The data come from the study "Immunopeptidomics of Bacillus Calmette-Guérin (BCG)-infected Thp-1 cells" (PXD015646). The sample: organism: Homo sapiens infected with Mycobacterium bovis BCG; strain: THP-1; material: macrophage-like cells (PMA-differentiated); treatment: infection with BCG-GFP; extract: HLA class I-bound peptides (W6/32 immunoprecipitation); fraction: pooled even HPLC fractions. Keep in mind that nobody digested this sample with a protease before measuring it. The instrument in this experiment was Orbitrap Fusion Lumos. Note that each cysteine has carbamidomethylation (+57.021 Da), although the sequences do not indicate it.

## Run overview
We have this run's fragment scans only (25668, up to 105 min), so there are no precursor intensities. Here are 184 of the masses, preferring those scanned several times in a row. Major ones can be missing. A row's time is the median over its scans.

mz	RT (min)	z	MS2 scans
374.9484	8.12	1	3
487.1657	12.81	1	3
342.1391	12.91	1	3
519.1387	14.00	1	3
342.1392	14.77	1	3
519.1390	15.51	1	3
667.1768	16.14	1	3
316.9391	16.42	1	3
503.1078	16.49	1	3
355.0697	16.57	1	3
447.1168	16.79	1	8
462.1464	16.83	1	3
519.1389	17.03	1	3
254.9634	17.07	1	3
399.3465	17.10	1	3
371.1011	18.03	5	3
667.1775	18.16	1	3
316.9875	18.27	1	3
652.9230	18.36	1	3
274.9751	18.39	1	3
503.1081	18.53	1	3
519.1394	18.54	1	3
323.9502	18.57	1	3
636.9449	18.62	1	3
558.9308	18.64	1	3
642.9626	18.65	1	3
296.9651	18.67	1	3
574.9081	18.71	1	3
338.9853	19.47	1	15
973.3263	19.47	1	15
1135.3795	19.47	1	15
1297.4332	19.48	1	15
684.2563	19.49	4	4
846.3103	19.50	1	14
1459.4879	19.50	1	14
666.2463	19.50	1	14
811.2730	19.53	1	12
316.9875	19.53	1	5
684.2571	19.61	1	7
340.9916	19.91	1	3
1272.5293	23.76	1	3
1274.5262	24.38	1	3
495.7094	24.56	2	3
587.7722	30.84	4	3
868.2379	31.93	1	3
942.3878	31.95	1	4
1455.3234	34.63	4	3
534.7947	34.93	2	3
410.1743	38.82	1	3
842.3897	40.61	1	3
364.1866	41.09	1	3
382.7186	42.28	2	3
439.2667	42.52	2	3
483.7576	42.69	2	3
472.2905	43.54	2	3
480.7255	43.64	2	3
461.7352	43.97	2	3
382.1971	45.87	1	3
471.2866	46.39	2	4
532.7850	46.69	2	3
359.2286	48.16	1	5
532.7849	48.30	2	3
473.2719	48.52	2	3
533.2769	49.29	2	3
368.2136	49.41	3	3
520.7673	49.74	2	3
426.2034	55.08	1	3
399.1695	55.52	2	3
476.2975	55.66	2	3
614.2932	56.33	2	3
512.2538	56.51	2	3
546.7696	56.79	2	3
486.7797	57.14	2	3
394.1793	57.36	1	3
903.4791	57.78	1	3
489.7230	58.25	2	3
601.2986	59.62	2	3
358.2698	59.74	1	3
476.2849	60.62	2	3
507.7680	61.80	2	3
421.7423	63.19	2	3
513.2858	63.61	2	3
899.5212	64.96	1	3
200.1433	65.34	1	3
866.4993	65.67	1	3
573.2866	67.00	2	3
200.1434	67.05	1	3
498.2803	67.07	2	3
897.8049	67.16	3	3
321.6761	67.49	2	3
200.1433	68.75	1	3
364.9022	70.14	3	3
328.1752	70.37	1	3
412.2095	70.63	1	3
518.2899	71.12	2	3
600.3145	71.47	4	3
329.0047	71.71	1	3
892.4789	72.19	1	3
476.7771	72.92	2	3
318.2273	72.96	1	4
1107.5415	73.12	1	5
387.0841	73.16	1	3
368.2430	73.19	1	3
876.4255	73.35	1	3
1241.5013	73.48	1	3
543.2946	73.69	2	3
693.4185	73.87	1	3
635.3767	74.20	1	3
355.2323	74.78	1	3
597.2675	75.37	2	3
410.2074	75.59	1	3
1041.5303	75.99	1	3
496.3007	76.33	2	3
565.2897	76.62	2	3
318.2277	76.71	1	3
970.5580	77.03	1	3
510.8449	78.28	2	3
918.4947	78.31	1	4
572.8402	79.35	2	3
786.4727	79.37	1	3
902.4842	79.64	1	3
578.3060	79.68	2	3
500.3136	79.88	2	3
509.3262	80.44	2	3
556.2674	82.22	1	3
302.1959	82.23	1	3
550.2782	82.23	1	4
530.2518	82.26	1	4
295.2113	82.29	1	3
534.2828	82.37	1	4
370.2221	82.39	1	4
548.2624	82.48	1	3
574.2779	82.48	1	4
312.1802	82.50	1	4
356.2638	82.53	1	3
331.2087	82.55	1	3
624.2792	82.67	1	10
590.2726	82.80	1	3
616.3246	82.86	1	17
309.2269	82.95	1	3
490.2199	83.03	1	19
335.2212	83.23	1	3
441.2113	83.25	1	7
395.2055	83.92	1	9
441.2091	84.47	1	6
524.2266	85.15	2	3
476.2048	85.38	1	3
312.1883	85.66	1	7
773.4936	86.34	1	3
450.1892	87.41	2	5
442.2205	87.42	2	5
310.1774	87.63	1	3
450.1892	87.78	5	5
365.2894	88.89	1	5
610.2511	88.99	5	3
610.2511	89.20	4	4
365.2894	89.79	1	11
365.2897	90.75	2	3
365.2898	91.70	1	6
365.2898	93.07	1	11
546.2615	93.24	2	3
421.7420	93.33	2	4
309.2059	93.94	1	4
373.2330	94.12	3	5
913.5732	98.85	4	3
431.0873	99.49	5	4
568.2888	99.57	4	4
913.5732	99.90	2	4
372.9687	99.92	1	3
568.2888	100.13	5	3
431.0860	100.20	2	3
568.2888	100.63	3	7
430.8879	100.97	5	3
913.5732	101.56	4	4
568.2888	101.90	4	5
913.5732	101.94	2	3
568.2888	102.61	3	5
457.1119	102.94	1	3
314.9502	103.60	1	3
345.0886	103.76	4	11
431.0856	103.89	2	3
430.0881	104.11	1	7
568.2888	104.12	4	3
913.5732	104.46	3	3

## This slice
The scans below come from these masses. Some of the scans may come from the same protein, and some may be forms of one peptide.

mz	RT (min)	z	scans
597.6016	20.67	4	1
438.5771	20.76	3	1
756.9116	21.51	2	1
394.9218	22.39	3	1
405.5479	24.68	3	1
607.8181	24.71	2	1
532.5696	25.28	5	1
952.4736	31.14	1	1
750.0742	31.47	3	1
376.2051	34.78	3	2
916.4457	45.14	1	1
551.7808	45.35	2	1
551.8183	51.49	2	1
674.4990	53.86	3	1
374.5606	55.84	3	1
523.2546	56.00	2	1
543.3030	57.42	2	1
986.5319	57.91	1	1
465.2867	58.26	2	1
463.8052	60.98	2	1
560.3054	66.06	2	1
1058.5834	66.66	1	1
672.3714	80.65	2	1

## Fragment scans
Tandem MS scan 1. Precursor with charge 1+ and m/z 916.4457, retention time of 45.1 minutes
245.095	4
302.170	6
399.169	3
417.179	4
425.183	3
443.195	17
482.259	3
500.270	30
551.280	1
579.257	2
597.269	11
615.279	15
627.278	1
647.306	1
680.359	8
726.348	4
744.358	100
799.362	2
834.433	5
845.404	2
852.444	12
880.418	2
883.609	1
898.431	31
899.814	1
Leading candidate: ATPM[Oxidation]PTPSV (prob. 99%)
From: Protein strawberry notch homolog 1 (SBNO1, A3KN83, Homo sapiens)
Peaks accounted for: 245.10 is internal PM[Oxidation]; 302.17 is y3; 399.17 is b4-18; 417.18 is b4; 443.20 is internal TPM[Oxidation]P; 482.26 is y5-18; 500.27 is y5; 551.28 is b6-64; 597.27 is b6-18; 615.28 is b6; 627.28 is internal PM[Oxidation]PTPS; 647.31 is y6; 680.36 is y7-64; 726.35 is y7-18; 744.36 is y7; 799.36 is b8; 845.40 is y8; 852.44 is precursor-64; 898.43 is precursor-18

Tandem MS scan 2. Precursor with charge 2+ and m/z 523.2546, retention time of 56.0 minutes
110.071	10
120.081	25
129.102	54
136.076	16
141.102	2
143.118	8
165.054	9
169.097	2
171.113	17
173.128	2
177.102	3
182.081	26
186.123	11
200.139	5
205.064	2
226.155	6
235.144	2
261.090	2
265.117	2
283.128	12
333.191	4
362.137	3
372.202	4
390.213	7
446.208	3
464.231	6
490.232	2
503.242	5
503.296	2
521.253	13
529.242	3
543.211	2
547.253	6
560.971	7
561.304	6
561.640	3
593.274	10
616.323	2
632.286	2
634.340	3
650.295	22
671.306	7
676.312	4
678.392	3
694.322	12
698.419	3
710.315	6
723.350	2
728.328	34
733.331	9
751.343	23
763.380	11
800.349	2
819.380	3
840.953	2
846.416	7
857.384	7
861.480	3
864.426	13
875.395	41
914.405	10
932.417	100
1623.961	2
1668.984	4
Leading candidate: IGFGKMETY (prob. 99%)
From: Cyclin-dependent kinase 17 (CDK17, Q00537, Homo sapiens)
Peaks accounted for: 120.08 is immonium F; 136.08 is immonium Y; 143.12 is a2; 171.11 is b2; 182.08 is y1; 186.12 is internal GK; 261.09 is internal ME; 265.12 is y2-18; 283.13 is y2; 333.19 is internal FGK; 362.14 is internal MET; 390.21 is internal GFGK; 446.21 is internal GKME; 464.23 is internal FGKM; 490.23 is internal KMET; 503.30 is b5; 543.21 is y4; 616.32 is b6-18; 634.34 is b6; 671.31 is y5; 710.32 is y6-18; 728.33 is y6; 763.38 is b7; 846.42 is b8-18; 857.38 is y7-18; 864.43 is b8; 875.40 is y7; 914.41 is y8-18; 932.42 is y8

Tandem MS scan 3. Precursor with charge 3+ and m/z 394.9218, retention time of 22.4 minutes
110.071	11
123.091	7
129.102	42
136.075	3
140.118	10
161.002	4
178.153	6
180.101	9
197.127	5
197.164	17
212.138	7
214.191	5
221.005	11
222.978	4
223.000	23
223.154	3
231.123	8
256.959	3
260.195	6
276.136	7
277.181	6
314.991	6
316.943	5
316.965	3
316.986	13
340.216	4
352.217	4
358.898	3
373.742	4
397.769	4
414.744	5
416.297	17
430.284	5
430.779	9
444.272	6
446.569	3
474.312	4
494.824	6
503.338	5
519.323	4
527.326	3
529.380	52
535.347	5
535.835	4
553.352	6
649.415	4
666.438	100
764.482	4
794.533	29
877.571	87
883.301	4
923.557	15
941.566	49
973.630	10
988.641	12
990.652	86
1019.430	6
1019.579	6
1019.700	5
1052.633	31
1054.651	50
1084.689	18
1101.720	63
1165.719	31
Leading candidate: KIM[Oxidation]KHLRKL (prob. 99%)
From: Rap guanine nucleotide exchange factor 1 (RAPGEF1, Q13905, Homo sapiens)
Peaks accounted for: 110.07 is immonium H; 214.19 is a2; 260.20 is y2; 397.77 is y6^2; 416.30 is y3; 529.38 is y4; 535.35 is internal KHLR; 649.42 is y5-17; 666.44 is y5; 794.53 is y6; 877.57 is y7-64; 923.56 is b7; 941.57 is y7; 990.65 is y8-64; 1054.65 is y8

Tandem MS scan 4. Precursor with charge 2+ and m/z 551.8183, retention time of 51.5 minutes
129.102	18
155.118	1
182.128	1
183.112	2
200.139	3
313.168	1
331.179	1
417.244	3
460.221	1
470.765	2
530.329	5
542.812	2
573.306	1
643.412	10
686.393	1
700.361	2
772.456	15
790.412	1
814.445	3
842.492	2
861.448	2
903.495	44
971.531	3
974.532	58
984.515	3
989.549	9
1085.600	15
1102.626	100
Leading candidate: KAMELIREL (prob. 99%)
From: DNA replication complex GINS protein PSF1 (GINS1, Q14691, Homo sapiens)
Peaks accounted for: 182.13 is b2-18; 183.11 is b2-17; 200.14 is b2; 313.17 is b3-18; 331.18 is b3; 417.24 is y3; 460.22 is b4; 530.33 is y4; 542.81 is precursor-18^2; 573.31 is b5; 643.41 is y5; 686.39 is b6; 772.46 is y6; 842.49 is b7; 903.50 is y7; 971.53 is b8; 974.53 is y8; 1102.63 is precursor

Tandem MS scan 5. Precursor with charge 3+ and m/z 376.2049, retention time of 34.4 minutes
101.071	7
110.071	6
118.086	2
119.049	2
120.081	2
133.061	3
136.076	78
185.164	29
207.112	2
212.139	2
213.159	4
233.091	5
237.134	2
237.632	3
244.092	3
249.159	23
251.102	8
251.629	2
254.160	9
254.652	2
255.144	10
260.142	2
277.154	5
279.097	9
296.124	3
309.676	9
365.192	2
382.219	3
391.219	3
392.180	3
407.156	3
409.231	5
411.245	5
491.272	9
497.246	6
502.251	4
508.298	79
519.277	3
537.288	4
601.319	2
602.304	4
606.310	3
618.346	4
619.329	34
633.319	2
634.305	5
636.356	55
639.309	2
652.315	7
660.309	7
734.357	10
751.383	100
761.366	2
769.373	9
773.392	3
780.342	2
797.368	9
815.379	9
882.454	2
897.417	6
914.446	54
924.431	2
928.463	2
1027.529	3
Leading candidate: VLYDQPRHV (prob. 99%)
From: Mediator of RNA polymerase II transcription subunit 12 (MED12, Q93074, Homo sapiens)
Peaks accounted for: 101.07 is immonium Q; 110.07 is immonium H; 118.09 is y1; 136.08 is immonium Y; 185.16 is a2; 213.16 is b2; 237.13 is y2-18; 244.09 is internal DQ; 249.16 is internal LY-28; 251.10 is internal YD-28; 254.16 is internal PR; 254.65 is y4^2; 255.14 is y2; 277.15 is internal LY; 279.10 is internal YD; 382.22 is internal QPR; 391.22 is internal PRH; 392.18 is internal LYD; 407.16 is internal YDQ; 411.25 is y3; 491.27 is y4-17; 497.25 is internal DQPR; 508.30 is y4; 519.28 is internal QPRH; 619.33 is y5-17; 636.36 is y5; 734.36 is y6-17; 751.38 is y6; 897.42 is y7-17; 914.45 is y7; 1027.53 is y8

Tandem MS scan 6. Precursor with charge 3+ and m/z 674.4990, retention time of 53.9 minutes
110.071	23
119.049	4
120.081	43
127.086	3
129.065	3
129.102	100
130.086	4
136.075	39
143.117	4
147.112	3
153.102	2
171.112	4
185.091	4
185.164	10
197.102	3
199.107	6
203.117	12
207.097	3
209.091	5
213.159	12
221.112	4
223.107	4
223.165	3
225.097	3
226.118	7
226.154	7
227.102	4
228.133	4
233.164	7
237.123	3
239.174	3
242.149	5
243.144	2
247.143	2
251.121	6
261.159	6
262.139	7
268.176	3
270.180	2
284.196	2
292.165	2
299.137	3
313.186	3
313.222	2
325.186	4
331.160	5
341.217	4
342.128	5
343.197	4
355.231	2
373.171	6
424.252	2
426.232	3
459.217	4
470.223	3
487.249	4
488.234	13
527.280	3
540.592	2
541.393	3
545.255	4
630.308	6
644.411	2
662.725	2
Leading candidate: none found

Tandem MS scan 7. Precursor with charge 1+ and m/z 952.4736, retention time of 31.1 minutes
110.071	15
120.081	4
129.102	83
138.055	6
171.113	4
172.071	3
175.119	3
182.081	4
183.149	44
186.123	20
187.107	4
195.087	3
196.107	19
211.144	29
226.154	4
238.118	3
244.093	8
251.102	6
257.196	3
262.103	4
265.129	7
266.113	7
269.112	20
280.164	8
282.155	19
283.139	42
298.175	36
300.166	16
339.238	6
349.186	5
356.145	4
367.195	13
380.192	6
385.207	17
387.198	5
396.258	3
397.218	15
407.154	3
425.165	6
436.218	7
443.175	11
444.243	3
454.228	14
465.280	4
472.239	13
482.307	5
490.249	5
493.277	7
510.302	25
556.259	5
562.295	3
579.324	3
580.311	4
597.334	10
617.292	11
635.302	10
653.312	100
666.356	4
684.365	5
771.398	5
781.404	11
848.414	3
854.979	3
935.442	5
Leading candidate: NGKPISSSY (prob. 99%)
From: ATP-dependent 6-phosphofructokinase, liver type (PFKL, P17858, Homo sapiens)
Peaks accounted for: 172.07 is b2; 182.08 is y1; 244.09 is internal SSS-18; 251.10 is y2-18; 262.10 is internal SSS; 269.11 is y2; 280.16 is internal PIS-18; 298.18 is internal PIS; 300.17 is b3; 339.24 is internal KPI; 356.15 is y3; 380.19 is b4-17; 385.21 is internal PISS; 396.26 is internal GKPI; 397.22 is b4; 425.17 is y4-18; 443.18 is y4; 472.24 is internal PISSS; 482.31 is a5; 493.28 is b5-17; 510.30 is b5; 556.26 is y5; 579.32 is b6-18; 580.31 is b6-17; 597.33 is b6; 635.30 is y6-18; 653.31 is y6; 666.36 is b7-18; 684.37 is b7; 771.40 is b8; 781.40 is y7; 935.44 is precursor-17

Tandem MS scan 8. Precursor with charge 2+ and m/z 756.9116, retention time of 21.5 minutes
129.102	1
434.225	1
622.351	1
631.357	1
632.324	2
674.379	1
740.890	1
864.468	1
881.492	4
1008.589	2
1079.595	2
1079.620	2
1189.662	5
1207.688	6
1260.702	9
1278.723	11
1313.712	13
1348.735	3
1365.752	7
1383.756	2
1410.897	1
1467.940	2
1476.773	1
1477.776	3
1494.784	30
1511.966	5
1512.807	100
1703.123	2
Leading candidate: QAPKRTQAPTKASE (prob. 90%)
From: Large ribosomal subunit protein eL29 (RPL29, P47914, Homo sapiens)
Peaks accounted for: 434.23 is y4; 631.36 is b12-17^2; 632.32 is y6; 674.38 is b13-18^2; 864.47 is b8-17; 881.49 is b8; 1079.60 is b10; 1207.69 is b11; 1260.70 is b12-18; 1278.72 is b12; 1313.71 is y12; 1348.74 is b13-17; 1365.75 is b13; 1512.81 is precursor

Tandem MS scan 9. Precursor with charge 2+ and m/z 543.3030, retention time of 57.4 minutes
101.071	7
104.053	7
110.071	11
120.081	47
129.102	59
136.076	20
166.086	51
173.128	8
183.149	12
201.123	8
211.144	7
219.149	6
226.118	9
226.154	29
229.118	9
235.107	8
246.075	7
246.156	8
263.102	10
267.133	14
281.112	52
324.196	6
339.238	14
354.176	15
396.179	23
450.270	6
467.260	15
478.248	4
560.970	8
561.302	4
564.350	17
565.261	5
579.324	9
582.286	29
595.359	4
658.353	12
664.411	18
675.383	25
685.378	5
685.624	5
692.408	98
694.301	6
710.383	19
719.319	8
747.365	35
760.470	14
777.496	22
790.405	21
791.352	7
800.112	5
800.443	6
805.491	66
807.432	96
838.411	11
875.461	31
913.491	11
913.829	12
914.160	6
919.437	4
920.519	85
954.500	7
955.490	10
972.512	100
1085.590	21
Leading candidate: LPKPQQIDF (prob. 99%)
From: Persulfide dioxygenase ETHE1, mitochondrial (ETHE1, O95571, Homo sapiens)
Peaks accounted for: 101.07 is immonium Q; 120.08 is immonium F; 166.09 is y1; 183.15 is a2; 201.12 is internal ID-28; 211.14 is b2; 226.12 is internal PQ; 226.15 is internal PK; 229.12 is internal ID; 263.10 is y2-18; 281.11 is y2; 339.24 is b3; 354.18 is internal PQQ; 467.26 is internal PQQI; 478.25 is y8-17^2; 564.35 is b5; 579.32 is internal PKPQQ; 582.29 is internal PQQID; 664.41 is a6; 675.38 is b6-17; 692.41 is b6; 747.37 is y6; 777.50 is a7; 805.49 is b7; 875.46 is y7; 920.52 is b8; 954.50 is y8-18; 955.49 is y8-17; 972.51 is y8; 1085.59 is precursor

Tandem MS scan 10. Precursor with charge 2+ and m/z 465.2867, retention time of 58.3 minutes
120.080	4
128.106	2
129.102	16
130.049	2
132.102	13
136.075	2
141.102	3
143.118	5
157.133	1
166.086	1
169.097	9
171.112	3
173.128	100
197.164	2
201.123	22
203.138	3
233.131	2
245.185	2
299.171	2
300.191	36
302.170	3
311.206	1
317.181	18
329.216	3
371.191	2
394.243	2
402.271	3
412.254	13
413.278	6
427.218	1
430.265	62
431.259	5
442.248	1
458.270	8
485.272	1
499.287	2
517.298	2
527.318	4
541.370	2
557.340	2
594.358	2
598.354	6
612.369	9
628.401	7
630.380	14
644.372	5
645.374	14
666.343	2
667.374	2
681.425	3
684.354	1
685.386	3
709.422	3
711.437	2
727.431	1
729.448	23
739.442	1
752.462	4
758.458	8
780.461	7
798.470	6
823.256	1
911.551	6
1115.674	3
Leading candidate: SLTSKIPAL (prob. 99%)
From: Ubiquitin-associated protein 2-like (UBAP2L, Q14157, Homo sapiens)
Peaks accounted for: 132.10 is y1; 141.10 is internal PA-28; 169.10 is internal PA; 173.13 is a2; 201.12 is b2; 203.14 is y2; 299.17 is internal TSK-18; 300.19 is y3; 302.17 is b3; 311.21 is internal SKI-18; 317.18 is internal TSK; 329.22 is internal SKI; 371.19 is b4-18; 413.28 is y4; 430.27 is internal LTSK; 499.29 is b5-18; 517.30 is b5; 541.37 is y5; 612.37 is b6-18; 628.40 is y6; 630.38 is b6; 709.42 is b7-18; 711.44 is y7-18; 727.43 is b7; 729.45 is y7; 780.46 is b8-18; 798.47 is b8

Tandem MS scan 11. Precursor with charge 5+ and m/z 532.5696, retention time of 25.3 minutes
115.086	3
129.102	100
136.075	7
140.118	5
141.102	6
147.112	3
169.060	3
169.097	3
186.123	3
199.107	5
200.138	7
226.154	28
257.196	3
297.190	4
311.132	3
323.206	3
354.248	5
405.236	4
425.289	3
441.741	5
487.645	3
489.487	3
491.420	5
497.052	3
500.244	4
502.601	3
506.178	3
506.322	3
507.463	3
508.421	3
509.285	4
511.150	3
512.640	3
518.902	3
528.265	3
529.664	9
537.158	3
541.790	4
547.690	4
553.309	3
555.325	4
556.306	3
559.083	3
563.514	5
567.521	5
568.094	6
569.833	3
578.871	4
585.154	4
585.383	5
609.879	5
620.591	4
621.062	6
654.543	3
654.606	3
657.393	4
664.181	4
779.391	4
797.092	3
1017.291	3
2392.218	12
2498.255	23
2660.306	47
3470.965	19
Leading candidate: no reliable match

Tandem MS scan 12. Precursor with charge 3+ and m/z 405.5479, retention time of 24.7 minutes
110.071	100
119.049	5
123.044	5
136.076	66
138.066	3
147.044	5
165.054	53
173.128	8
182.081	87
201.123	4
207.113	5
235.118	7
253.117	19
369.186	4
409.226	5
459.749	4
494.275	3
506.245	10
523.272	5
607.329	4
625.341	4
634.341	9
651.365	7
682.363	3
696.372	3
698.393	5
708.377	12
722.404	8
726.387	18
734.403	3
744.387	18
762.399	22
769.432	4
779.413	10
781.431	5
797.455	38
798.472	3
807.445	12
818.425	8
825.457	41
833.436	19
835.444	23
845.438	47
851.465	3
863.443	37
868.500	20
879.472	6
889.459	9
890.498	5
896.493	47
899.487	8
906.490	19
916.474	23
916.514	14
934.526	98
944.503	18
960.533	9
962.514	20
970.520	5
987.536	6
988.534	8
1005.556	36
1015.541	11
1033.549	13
Leading candidate: HPRDKQTVAY (prob. 99%)
From: Sialate O-acetylesterase (SIAE, Q9HAT2, Homo sapiens)
Peaks accounted for: 110.07 is immonium H; 136.08 is immonium Y; 173.13 is internal TV-28; 182.08 is y1; 201.12 is internal TV; 235.12 is b2; 253.12 is y2; 369.19 is internal PRD; 506.25 is b4; 625.34 is internal PRDKQ; 634.34 is b5; 726.39 is internal PRDKQT; 734.40 is a6; 744.39 is b6-18; 762.40 is b6; 845.44 is b7-18; 863.44 is b7; 944.50 is b8-18; 962.51 is b8; 1005.56 is a9; 1015.54 is b9-18; 1033.55 is b9

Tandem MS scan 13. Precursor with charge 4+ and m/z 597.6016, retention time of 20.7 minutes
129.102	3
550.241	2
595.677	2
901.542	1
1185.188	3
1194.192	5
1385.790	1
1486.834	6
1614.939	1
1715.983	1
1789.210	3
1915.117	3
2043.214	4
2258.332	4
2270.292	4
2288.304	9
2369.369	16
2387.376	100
Leading candidate: [Acetyl]-SSKKAKTKTTKKRPQRATSNV (prob. 90%)
From: Myosin regulatory light chain 12B (MYL12B, O14950, Homo sapiens)
Peaks accounted for: 901.54 is b8; 1194.19 is precursor^2; 1385.79 is y12; 1486.83 is y13; 1614.94 is y14; 1715.98 is y15; 1915.12 is y17; 2043.21 is y18; 2258.33 is y20; 2270.29 is b20; 2387.38 is precursor

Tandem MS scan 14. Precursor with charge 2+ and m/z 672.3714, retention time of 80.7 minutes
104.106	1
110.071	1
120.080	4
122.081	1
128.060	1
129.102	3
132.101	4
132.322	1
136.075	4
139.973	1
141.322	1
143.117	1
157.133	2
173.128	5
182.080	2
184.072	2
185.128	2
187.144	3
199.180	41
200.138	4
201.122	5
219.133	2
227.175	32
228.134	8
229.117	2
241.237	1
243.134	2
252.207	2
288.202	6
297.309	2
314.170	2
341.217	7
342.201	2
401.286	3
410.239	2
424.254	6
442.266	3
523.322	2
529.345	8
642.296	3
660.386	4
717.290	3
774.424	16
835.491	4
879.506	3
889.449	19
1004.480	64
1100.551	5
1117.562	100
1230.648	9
Leading candidate: ILLDDNMQIRL (prob. 99%)
From: Phosphorylase b kinase gamma catalytic chain, liver/testis isoform (PHKG2, P15735, Homo sapiens)
Peaks accounted for: 132.10 is y1; 199.18 is a2; 201.12 is internal LD-28; 227.18 is b2; 229.12 is internal LD; 288.20 is y2; 342.20 is internal LLD; 401.29 is y3; 529.35 is y4; 660.39 is y5; 774.42 is y6; 889.45 is y7; 1004.48 is y8; 1117.56 is y9; 1230.65 is y10

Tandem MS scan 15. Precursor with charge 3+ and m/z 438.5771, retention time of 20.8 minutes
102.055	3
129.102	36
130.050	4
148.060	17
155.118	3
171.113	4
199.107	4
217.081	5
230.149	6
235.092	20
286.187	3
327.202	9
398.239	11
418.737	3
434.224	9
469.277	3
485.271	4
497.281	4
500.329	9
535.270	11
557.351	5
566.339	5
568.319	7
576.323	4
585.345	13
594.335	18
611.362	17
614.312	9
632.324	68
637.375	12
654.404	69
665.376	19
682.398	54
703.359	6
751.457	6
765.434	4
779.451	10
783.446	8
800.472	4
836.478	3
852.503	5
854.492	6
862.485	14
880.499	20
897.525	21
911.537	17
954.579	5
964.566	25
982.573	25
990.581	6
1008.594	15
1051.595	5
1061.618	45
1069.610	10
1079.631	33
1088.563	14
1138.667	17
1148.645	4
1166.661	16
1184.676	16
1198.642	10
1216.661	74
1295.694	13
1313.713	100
Compared with scan 8, the neutral mass is about 199.10 Da lighter. Recurring here: that scan's y4 and y6. Shifted by that mass: that scan's b8 to 682.40 (b6 here), b10 to 880.50 (b8 here), b11 to 1008.59 (b9 here), b12 to 1079.63 (b10 here), b13 to 1166.66 (b11 here).
Leading candidate: PKRTQAPTKASE (prob. 99%)
From: Large ribosomal subunit protein eL29 (RPL29, P47914, Homo sapiens)
Peaks accounted for: 102.06 is immonium E; 130.05 is y1-18; 148.06 is y1; 171.11 is internal PT-28; 199.11 is internal PT; 217.08 is y2-18; 230.15 is internal TK; 235.09 is y2; 327.20 is internal PTK; 398.24 is internal APTK; 434.22 is y4; 485.27 is internal PTKAS; 535.27 is y5; 594.34 is b5-17; 611.36 is b5; 614.31 is y6-18; 632.32 is y6; 654.40 is a6; 665.38 is b6-17; 682.40 is b6; 703.36 is y7; 751.46 is a7; 779.45 is b7; 852.50 is a8; 862.49 is b8-18; 880.50 is b8; 990.58 is b9-18; 1008.59 is b9; 1061.62 is b10-18; 1079.63 is b10; 1088.56 is y10; 1138.67 is a11; 1148.65 is b11-18; 1166.66 is b11; 1198.64 is y11-18; 1216.66 is y11; 1313.71 is precursor

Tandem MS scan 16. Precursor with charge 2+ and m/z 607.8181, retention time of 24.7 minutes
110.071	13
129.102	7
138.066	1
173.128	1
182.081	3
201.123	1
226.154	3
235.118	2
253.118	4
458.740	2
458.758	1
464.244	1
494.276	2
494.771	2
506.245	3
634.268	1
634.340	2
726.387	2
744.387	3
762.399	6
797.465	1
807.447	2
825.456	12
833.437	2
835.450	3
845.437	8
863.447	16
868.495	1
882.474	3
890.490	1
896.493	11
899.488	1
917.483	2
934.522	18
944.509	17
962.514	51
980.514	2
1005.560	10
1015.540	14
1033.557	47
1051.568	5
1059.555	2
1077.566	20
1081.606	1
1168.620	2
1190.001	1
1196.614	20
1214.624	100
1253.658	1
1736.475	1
Same neutral mass as scan 12, in a different charge state and at about the same time. Recurring here: scan 12's b4, b5, b6, b7, b8, b9, y1 and y2.
Leading candidate: HPRDKQTVAY (prob. 99%)
From: Sialate O-acetylesterase (SIAE, Q9HAT2, Homo sapiens)
Peaks accounted for: 110.07 is immonium H; 173.13 is internal TV-28; 182.08 is y1; 201.12 is internal TV; 235.12 is b2; 253.12 is y2; 506.25 is b4; 634.34 is b5; 726.39 is internal PRDKQT; 744.39 is b6-18; 762.40 is b6; 835.45 is a7; 845.44 is b7-18; 863.45 is b7; 934.52 is a8; 944.51 is b8-18; 962.51 is b8; 980.51 is y8; 1005.56 is a9; 1015.54 is b9-18; 1033.56 is b9; 1059.56 is y9-18; 1077.57 is y9; 1214.62 is precursor

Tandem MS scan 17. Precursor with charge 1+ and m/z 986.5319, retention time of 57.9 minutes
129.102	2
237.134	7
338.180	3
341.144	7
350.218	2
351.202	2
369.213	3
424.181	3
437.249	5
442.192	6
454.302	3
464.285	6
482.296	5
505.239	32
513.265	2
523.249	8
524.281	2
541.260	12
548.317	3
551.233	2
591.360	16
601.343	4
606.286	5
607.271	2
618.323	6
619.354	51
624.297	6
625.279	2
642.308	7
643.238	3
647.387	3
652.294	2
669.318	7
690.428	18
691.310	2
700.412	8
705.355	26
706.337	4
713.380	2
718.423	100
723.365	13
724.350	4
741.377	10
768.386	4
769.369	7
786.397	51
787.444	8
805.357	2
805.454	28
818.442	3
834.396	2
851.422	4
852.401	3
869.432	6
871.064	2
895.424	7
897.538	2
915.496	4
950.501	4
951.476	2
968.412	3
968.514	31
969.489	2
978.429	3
Leading candidate: APISLHVSY (prob. 99%)
From: Sialoadhesin (SIGLEC1, Q9BZZ2, Homo sapiens)
Peaks accounted for: 237.13 is internal HV; 338.18 is internal SLH; 350.22 is internal LHV; 351.20 is b4-18; 369.21 is b4; 437.25 is internal SLHV; 454.30 is a5; 464.29 is b5-18; 482.30 is b5; 505.24 is y4; 548.32 is internal PISLH; 591.36 is a6; 601.34 is b6-18; 618.32 is y5; 619.35 is b6; 647.39 is internal PISLHV; 690.43 is a7; 700.41 is b7-18; 705.36 is y6; 718.42 is b7; 787.44 is b8-18; 805.45 is b8; 818.44 is y7; 915.50 is y8; 968.51 is precursor-18

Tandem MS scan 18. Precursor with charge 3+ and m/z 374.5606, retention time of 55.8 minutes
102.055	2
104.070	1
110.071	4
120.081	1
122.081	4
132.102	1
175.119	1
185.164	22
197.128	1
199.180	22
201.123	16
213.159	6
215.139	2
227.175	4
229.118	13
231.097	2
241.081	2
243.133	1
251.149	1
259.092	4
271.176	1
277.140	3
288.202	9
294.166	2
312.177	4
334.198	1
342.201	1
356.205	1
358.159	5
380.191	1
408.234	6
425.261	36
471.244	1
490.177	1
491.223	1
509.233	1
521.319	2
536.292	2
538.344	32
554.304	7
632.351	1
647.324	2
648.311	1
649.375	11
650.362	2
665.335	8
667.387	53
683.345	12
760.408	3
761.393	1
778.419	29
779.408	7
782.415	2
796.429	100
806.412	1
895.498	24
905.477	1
Leading candidate: LLVEEIHRL (prob. 99%)
From: Costars family protein ABRACL (ABRACL, Q9P1F3, Homo sapiens)
Peaks accounted for: 102.06 is immonium E; 110.07 is immonium H; 132.10 is y1; 185.16 is internal LV-28; 199.18 is a2; 201.12 is internal VE-28; 213.16 is internal LV; 215.14 is internal EI-28; 227.18 is b2; 229.12 is internal VE; 231.10 is internal EE-28; 241.08 is internal EE-18; 243.13 is internal EI; 251.15 is internal IH; 259.09 is internal EE; 271.18 is y2-17; 288.20 is y2; 294.17 is internal HR; 334.20 is y5^2; 342.20 is internal LVE; 358.16 is internal VEE; 380.19 is internal EIH; 408.23 is y3-17; 425.26 is y3; 471.24 is internal LVEE; 509.23 is internal EEIH; 521.32 is y4-17; 536.29 is internal EIHR; 538.34 is y4; 649.38 is y5-18; 650.36 is y5-17; 667.39 is y5; 778.42 is y6-18; 779.41 is y6-17; 796.43 is y6; 895.50 is y7

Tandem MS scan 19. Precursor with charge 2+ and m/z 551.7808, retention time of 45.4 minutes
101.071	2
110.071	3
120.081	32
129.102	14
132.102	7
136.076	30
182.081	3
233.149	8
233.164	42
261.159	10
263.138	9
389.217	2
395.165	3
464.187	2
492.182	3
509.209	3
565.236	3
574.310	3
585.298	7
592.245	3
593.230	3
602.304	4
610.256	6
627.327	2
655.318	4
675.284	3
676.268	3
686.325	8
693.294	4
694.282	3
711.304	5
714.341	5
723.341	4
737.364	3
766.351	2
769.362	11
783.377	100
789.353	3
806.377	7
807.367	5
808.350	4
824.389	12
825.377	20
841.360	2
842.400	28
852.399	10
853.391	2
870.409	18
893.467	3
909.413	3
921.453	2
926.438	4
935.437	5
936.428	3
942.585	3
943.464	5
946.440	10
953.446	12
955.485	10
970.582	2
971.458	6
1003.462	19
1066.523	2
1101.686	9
Leading candidate: FLQEHNTTL (prob. 99%)
From: Protein Daple (CCDC88C, Q9P219, Homo sapiens)
Peaks accounted for: 101.07 is immonium Q; 110.07 is immonium H; 120.08 is immonium F; 132.10 is y1; 233.15 is y2; 233.16 is a2; 261.16 is b2; 389.22 is b3; 395.17 is internal QEH; 509.21 is internal QEHN; 585.30 is y5; 627.33 is a5; 655.32 is b5; 714.34 is y6; 769.36 is b6; 824.39 is y7-18; 825.38 is y7-17; 842.40 is y7; 852.40 is b7-18; 853.39 is b7-17; 870.41 is b7; 943.46 is a8; 953.45 is b8-18; 955.49 is y8; 971.46 is b8
Further peaks fit a co-eluting peptide: VGYPGRQYY, 2+, precursor 551.77. Ions: 182.08 is y1; 686.33 is y5; 783.38 is y6; 921.45 is b8; 946.44 is y7; 1003.46 is y8

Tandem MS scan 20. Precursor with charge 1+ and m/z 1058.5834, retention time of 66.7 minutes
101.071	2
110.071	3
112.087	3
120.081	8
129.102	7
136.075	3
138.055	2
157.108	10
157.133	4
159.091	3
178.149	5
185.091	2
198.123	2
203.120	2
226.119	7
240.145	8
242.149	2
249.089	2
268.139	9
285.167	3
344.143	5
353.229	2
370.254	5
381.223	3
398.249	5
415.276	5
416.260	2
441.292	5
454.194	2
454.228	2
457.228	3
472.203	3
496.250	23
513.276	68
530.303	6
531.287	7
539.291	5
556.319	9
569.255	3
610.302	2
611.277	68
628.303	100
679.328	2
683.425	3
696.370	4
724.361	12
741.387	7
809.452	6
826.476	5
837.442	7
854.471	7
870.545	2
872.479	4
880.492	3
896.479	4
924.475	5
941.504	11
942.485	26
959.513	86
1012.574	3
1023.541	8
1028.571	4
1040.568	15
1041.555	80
Leading candidate: RQIDDILSV (prob. 99%)
From: Aldo-keto reductase family 1 member A1 (AKR1A1, P14550, Homo sapiens)
Peaks accounted for: 101.07 is immonium Q; 112.09 is immonium R-17; 242.15 is internal QI; 285.17 is b2; 344.14 is internal IDD; 370.25 is a3; 398.25 is b3; 457.23 is internal IDDI; 472.20 is internal QIDD; 496.25 is b4-17; 513.28 is b4; 611.28 is b5-17; 628.30 is b5; 724.36 is b6-17; 741.39 is b6; 826.48 is a7; 837.44 is b7-17; 854.47 is b7; 924.48 is b8-17; 941.50 is b8; 1040.57 is precursor-18; 1041.56 is precursor-17

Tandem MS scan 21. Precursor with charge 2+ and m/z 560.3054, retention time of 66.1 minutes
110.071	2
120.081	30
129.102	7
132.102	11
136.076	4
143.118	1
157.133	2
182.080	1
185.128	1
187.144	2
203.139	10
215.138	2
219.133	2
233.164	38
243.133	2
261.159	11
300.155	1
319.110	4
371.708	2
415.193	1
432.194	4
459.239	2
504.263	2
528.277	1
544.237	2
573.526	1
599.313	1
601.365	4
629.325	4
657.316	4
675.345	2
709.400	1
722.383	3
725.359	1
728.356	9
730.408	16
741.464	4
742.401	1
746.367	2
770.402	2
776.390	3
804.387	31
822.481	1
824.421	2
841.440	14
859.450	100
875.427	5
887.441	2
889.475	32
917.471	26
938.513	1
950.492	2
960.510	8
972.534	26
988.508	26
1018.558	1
Leading candidate: FLEEREIAL (prob. 99%)
From: Exportin-1 (XPO1, O14980, Homo sapiens)
Peaks accounted for: 120.08 is immonium F; 132.10 is y1; 185.13 is y2-18; 203.14 is y2; 215.14 is internal LE-28; 233.16 is a2; 243.13 is internal LE; 261.16 is b2; 415.19 is internal EER; 459.24 is b7^2; 528.28 is internal LEER; 544.24 is internal EERE; 601.37 is y5; 675.35 is b5; 730.41 is y6; 776.39 is a6; 804.39 is b6; 841.44 is y7-18; 859.45 is y7; 889.48 is a7; 917.47 is b7; 960.51 is a8; 972.53 is y8; 988.51 is b8

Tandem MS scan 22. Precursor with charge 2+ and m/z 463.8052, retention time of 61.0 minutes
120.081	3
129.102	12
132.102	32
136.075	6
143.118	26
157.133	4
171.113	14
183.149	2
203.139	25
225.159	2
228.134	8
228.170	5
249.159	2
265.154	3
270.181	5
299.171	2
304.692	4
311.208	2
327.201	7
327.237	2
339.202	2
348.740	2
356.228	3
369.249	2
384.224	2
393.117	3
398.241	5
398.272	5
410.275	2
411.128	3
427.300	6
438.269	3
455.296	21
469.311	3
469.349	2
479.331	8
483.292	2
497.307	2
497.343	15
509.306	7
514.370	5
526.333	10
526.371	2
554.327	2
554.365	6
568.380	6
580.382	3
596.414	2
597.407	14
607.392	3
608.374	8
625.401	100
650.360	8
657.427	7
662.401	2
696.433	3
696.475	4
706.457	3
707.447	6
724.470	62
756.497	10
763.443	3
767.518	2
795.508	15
Leading candidate: GLVKVQVAL (prob. 99%)
From: Dynactin subunit 3 (DCTN3, O75935, Homo sapiens)
Peaks accounted for: 132.10 is y1; 143.12 is a2; 171.11 is b2; 203.14 is y2; 228.13 is internal VQ; 228.17 is internal VK; 270.18 is b3; 299.17 is internal QVA; 304.69 is b6-17^2; 327.20 is internal VQV; 327.24 is internal VKV; 356.23 is internal KVQ; 398.24 is internal VQVA; 398.27 is b4; 455.30 is precursor-17^2; 469.35 is a5; 479.33 is b5-18; 497.34 is b5; 597.41 is a6; 607.39 is b6-18; 608.37 is b6-17; 625.40 is b6; 657.43 is y6; 696.48 is a7; 706.46 is b7-18; 707.45 is b7-17; 724.47 is b7; 756.50 is y7; 795.51 is b8

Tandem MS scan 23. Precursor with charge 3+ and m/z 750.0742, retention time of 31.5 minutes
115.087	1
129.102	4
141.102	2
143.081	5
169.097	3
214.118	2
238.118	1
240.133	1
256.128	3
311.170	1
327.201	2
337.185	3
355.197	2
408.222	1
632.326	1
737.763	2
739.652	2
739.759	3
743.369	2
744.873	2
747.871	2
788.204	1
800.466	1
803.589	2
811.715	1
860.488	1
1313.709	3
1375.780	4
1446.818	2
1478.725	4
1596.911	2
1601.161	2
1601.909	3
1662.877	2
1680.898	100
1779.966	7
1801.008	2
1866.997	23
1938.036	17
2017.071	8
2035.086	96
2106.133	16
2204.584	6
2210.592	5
Leading candidate: AAAPASVPAQAPKRTQAPTKASE (prob. 90%)
From: Large ribosomal subunit protein eL29 (RPL29, P47914, Homo sapiens)
Peaks accounted for: 115.09 is a2; 141.10 is internal AP-28; 143.08 is b2; 169.10 is internal AP; 214.12 is b3; 238.12 is internal PAS-18; 240.13 is internal AAP; 256.13 is internal PAS; 311.17 is b4; 327.20 is internal PTK; 355.20 is internal PASV; 632.33 is y6; 1313.71 is y12; 1662.88 is y16-18; 1680.90 is y16; 1779.97 is y17; 1867.00 is y18; 1938.04 is y19; 2017.07 is y20-18; 2035.09 is y20; 2106.13 is y21

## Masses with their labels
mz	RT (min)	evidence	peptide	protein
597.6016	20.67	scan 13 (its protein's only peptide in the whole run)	[Acetyl]-SSKKAKTKTTKKRPQRATSNV	MYL12B (rests on one peptide)
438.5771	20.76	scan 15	PKRTQAPTKASE	RPL29
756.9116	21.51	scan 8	QAPKRTQAPTKASE	RPL29
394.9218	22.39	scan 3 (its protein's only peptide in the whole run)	KIM[Oxidation]KHLRKL	RAPGEF1 (rests on one peptide)
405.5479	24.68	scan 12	HPRDKQTVAY	SIAE
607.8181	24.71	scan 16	HPRDKQTVAY	SIAE
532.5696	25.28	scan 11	unlabelled	-
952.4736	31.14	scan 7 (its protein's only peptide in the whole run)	NGKPISSSY	PFKL (rests on one peptide)
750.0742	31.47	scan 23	AAAPASVPAQAPKRTQAPTKASE	RPL29
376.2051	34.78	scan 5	VLYDQPRHV	MED12
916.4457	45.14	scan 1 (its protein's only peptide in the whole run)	ATPM[Oxidation]PTPSV	SBNO1 (rests on one peptide)
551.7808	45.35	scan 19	FLQEHNTTL	CCDC88C
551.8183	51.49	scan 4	KAMELIREL	GINS1
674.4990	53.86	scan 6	unlabelled	-
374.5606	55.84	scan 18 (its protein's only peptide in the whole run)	LLVEEIHRL	ABRACL (rests on one peptide)
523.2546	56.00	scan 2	IGFGKMETY	CDK17
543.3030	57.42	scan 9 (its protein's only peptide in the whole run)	LPKPQQIDF	ETHE1 (rests on one peptide)
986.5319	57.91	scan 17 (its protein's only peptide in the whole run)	APISLHVSY	SIGLEC1 (rests on one peptide)
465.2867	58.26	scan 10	SLTSKIPAL	UBAP2L
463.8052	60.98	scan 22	GLVKVQVAL	DCTN3
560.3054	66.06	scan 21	FLEEREIAL	XPO1
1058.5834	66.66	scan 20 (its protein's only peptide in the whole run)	RQIDDILSV	AKR1A1 (rests on one peptide)
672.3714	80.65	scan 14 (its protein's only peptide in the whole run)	ILLDDNMQIRL	PHKG2 (rests on one peptide)

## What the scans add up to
- Scans 8, 15 and 23: 3 peptides of Large ribosomal subunit protein eL29 (RPL29, P47914, Homo sapiens). These scans cover residues 137-159 of its 159 residues.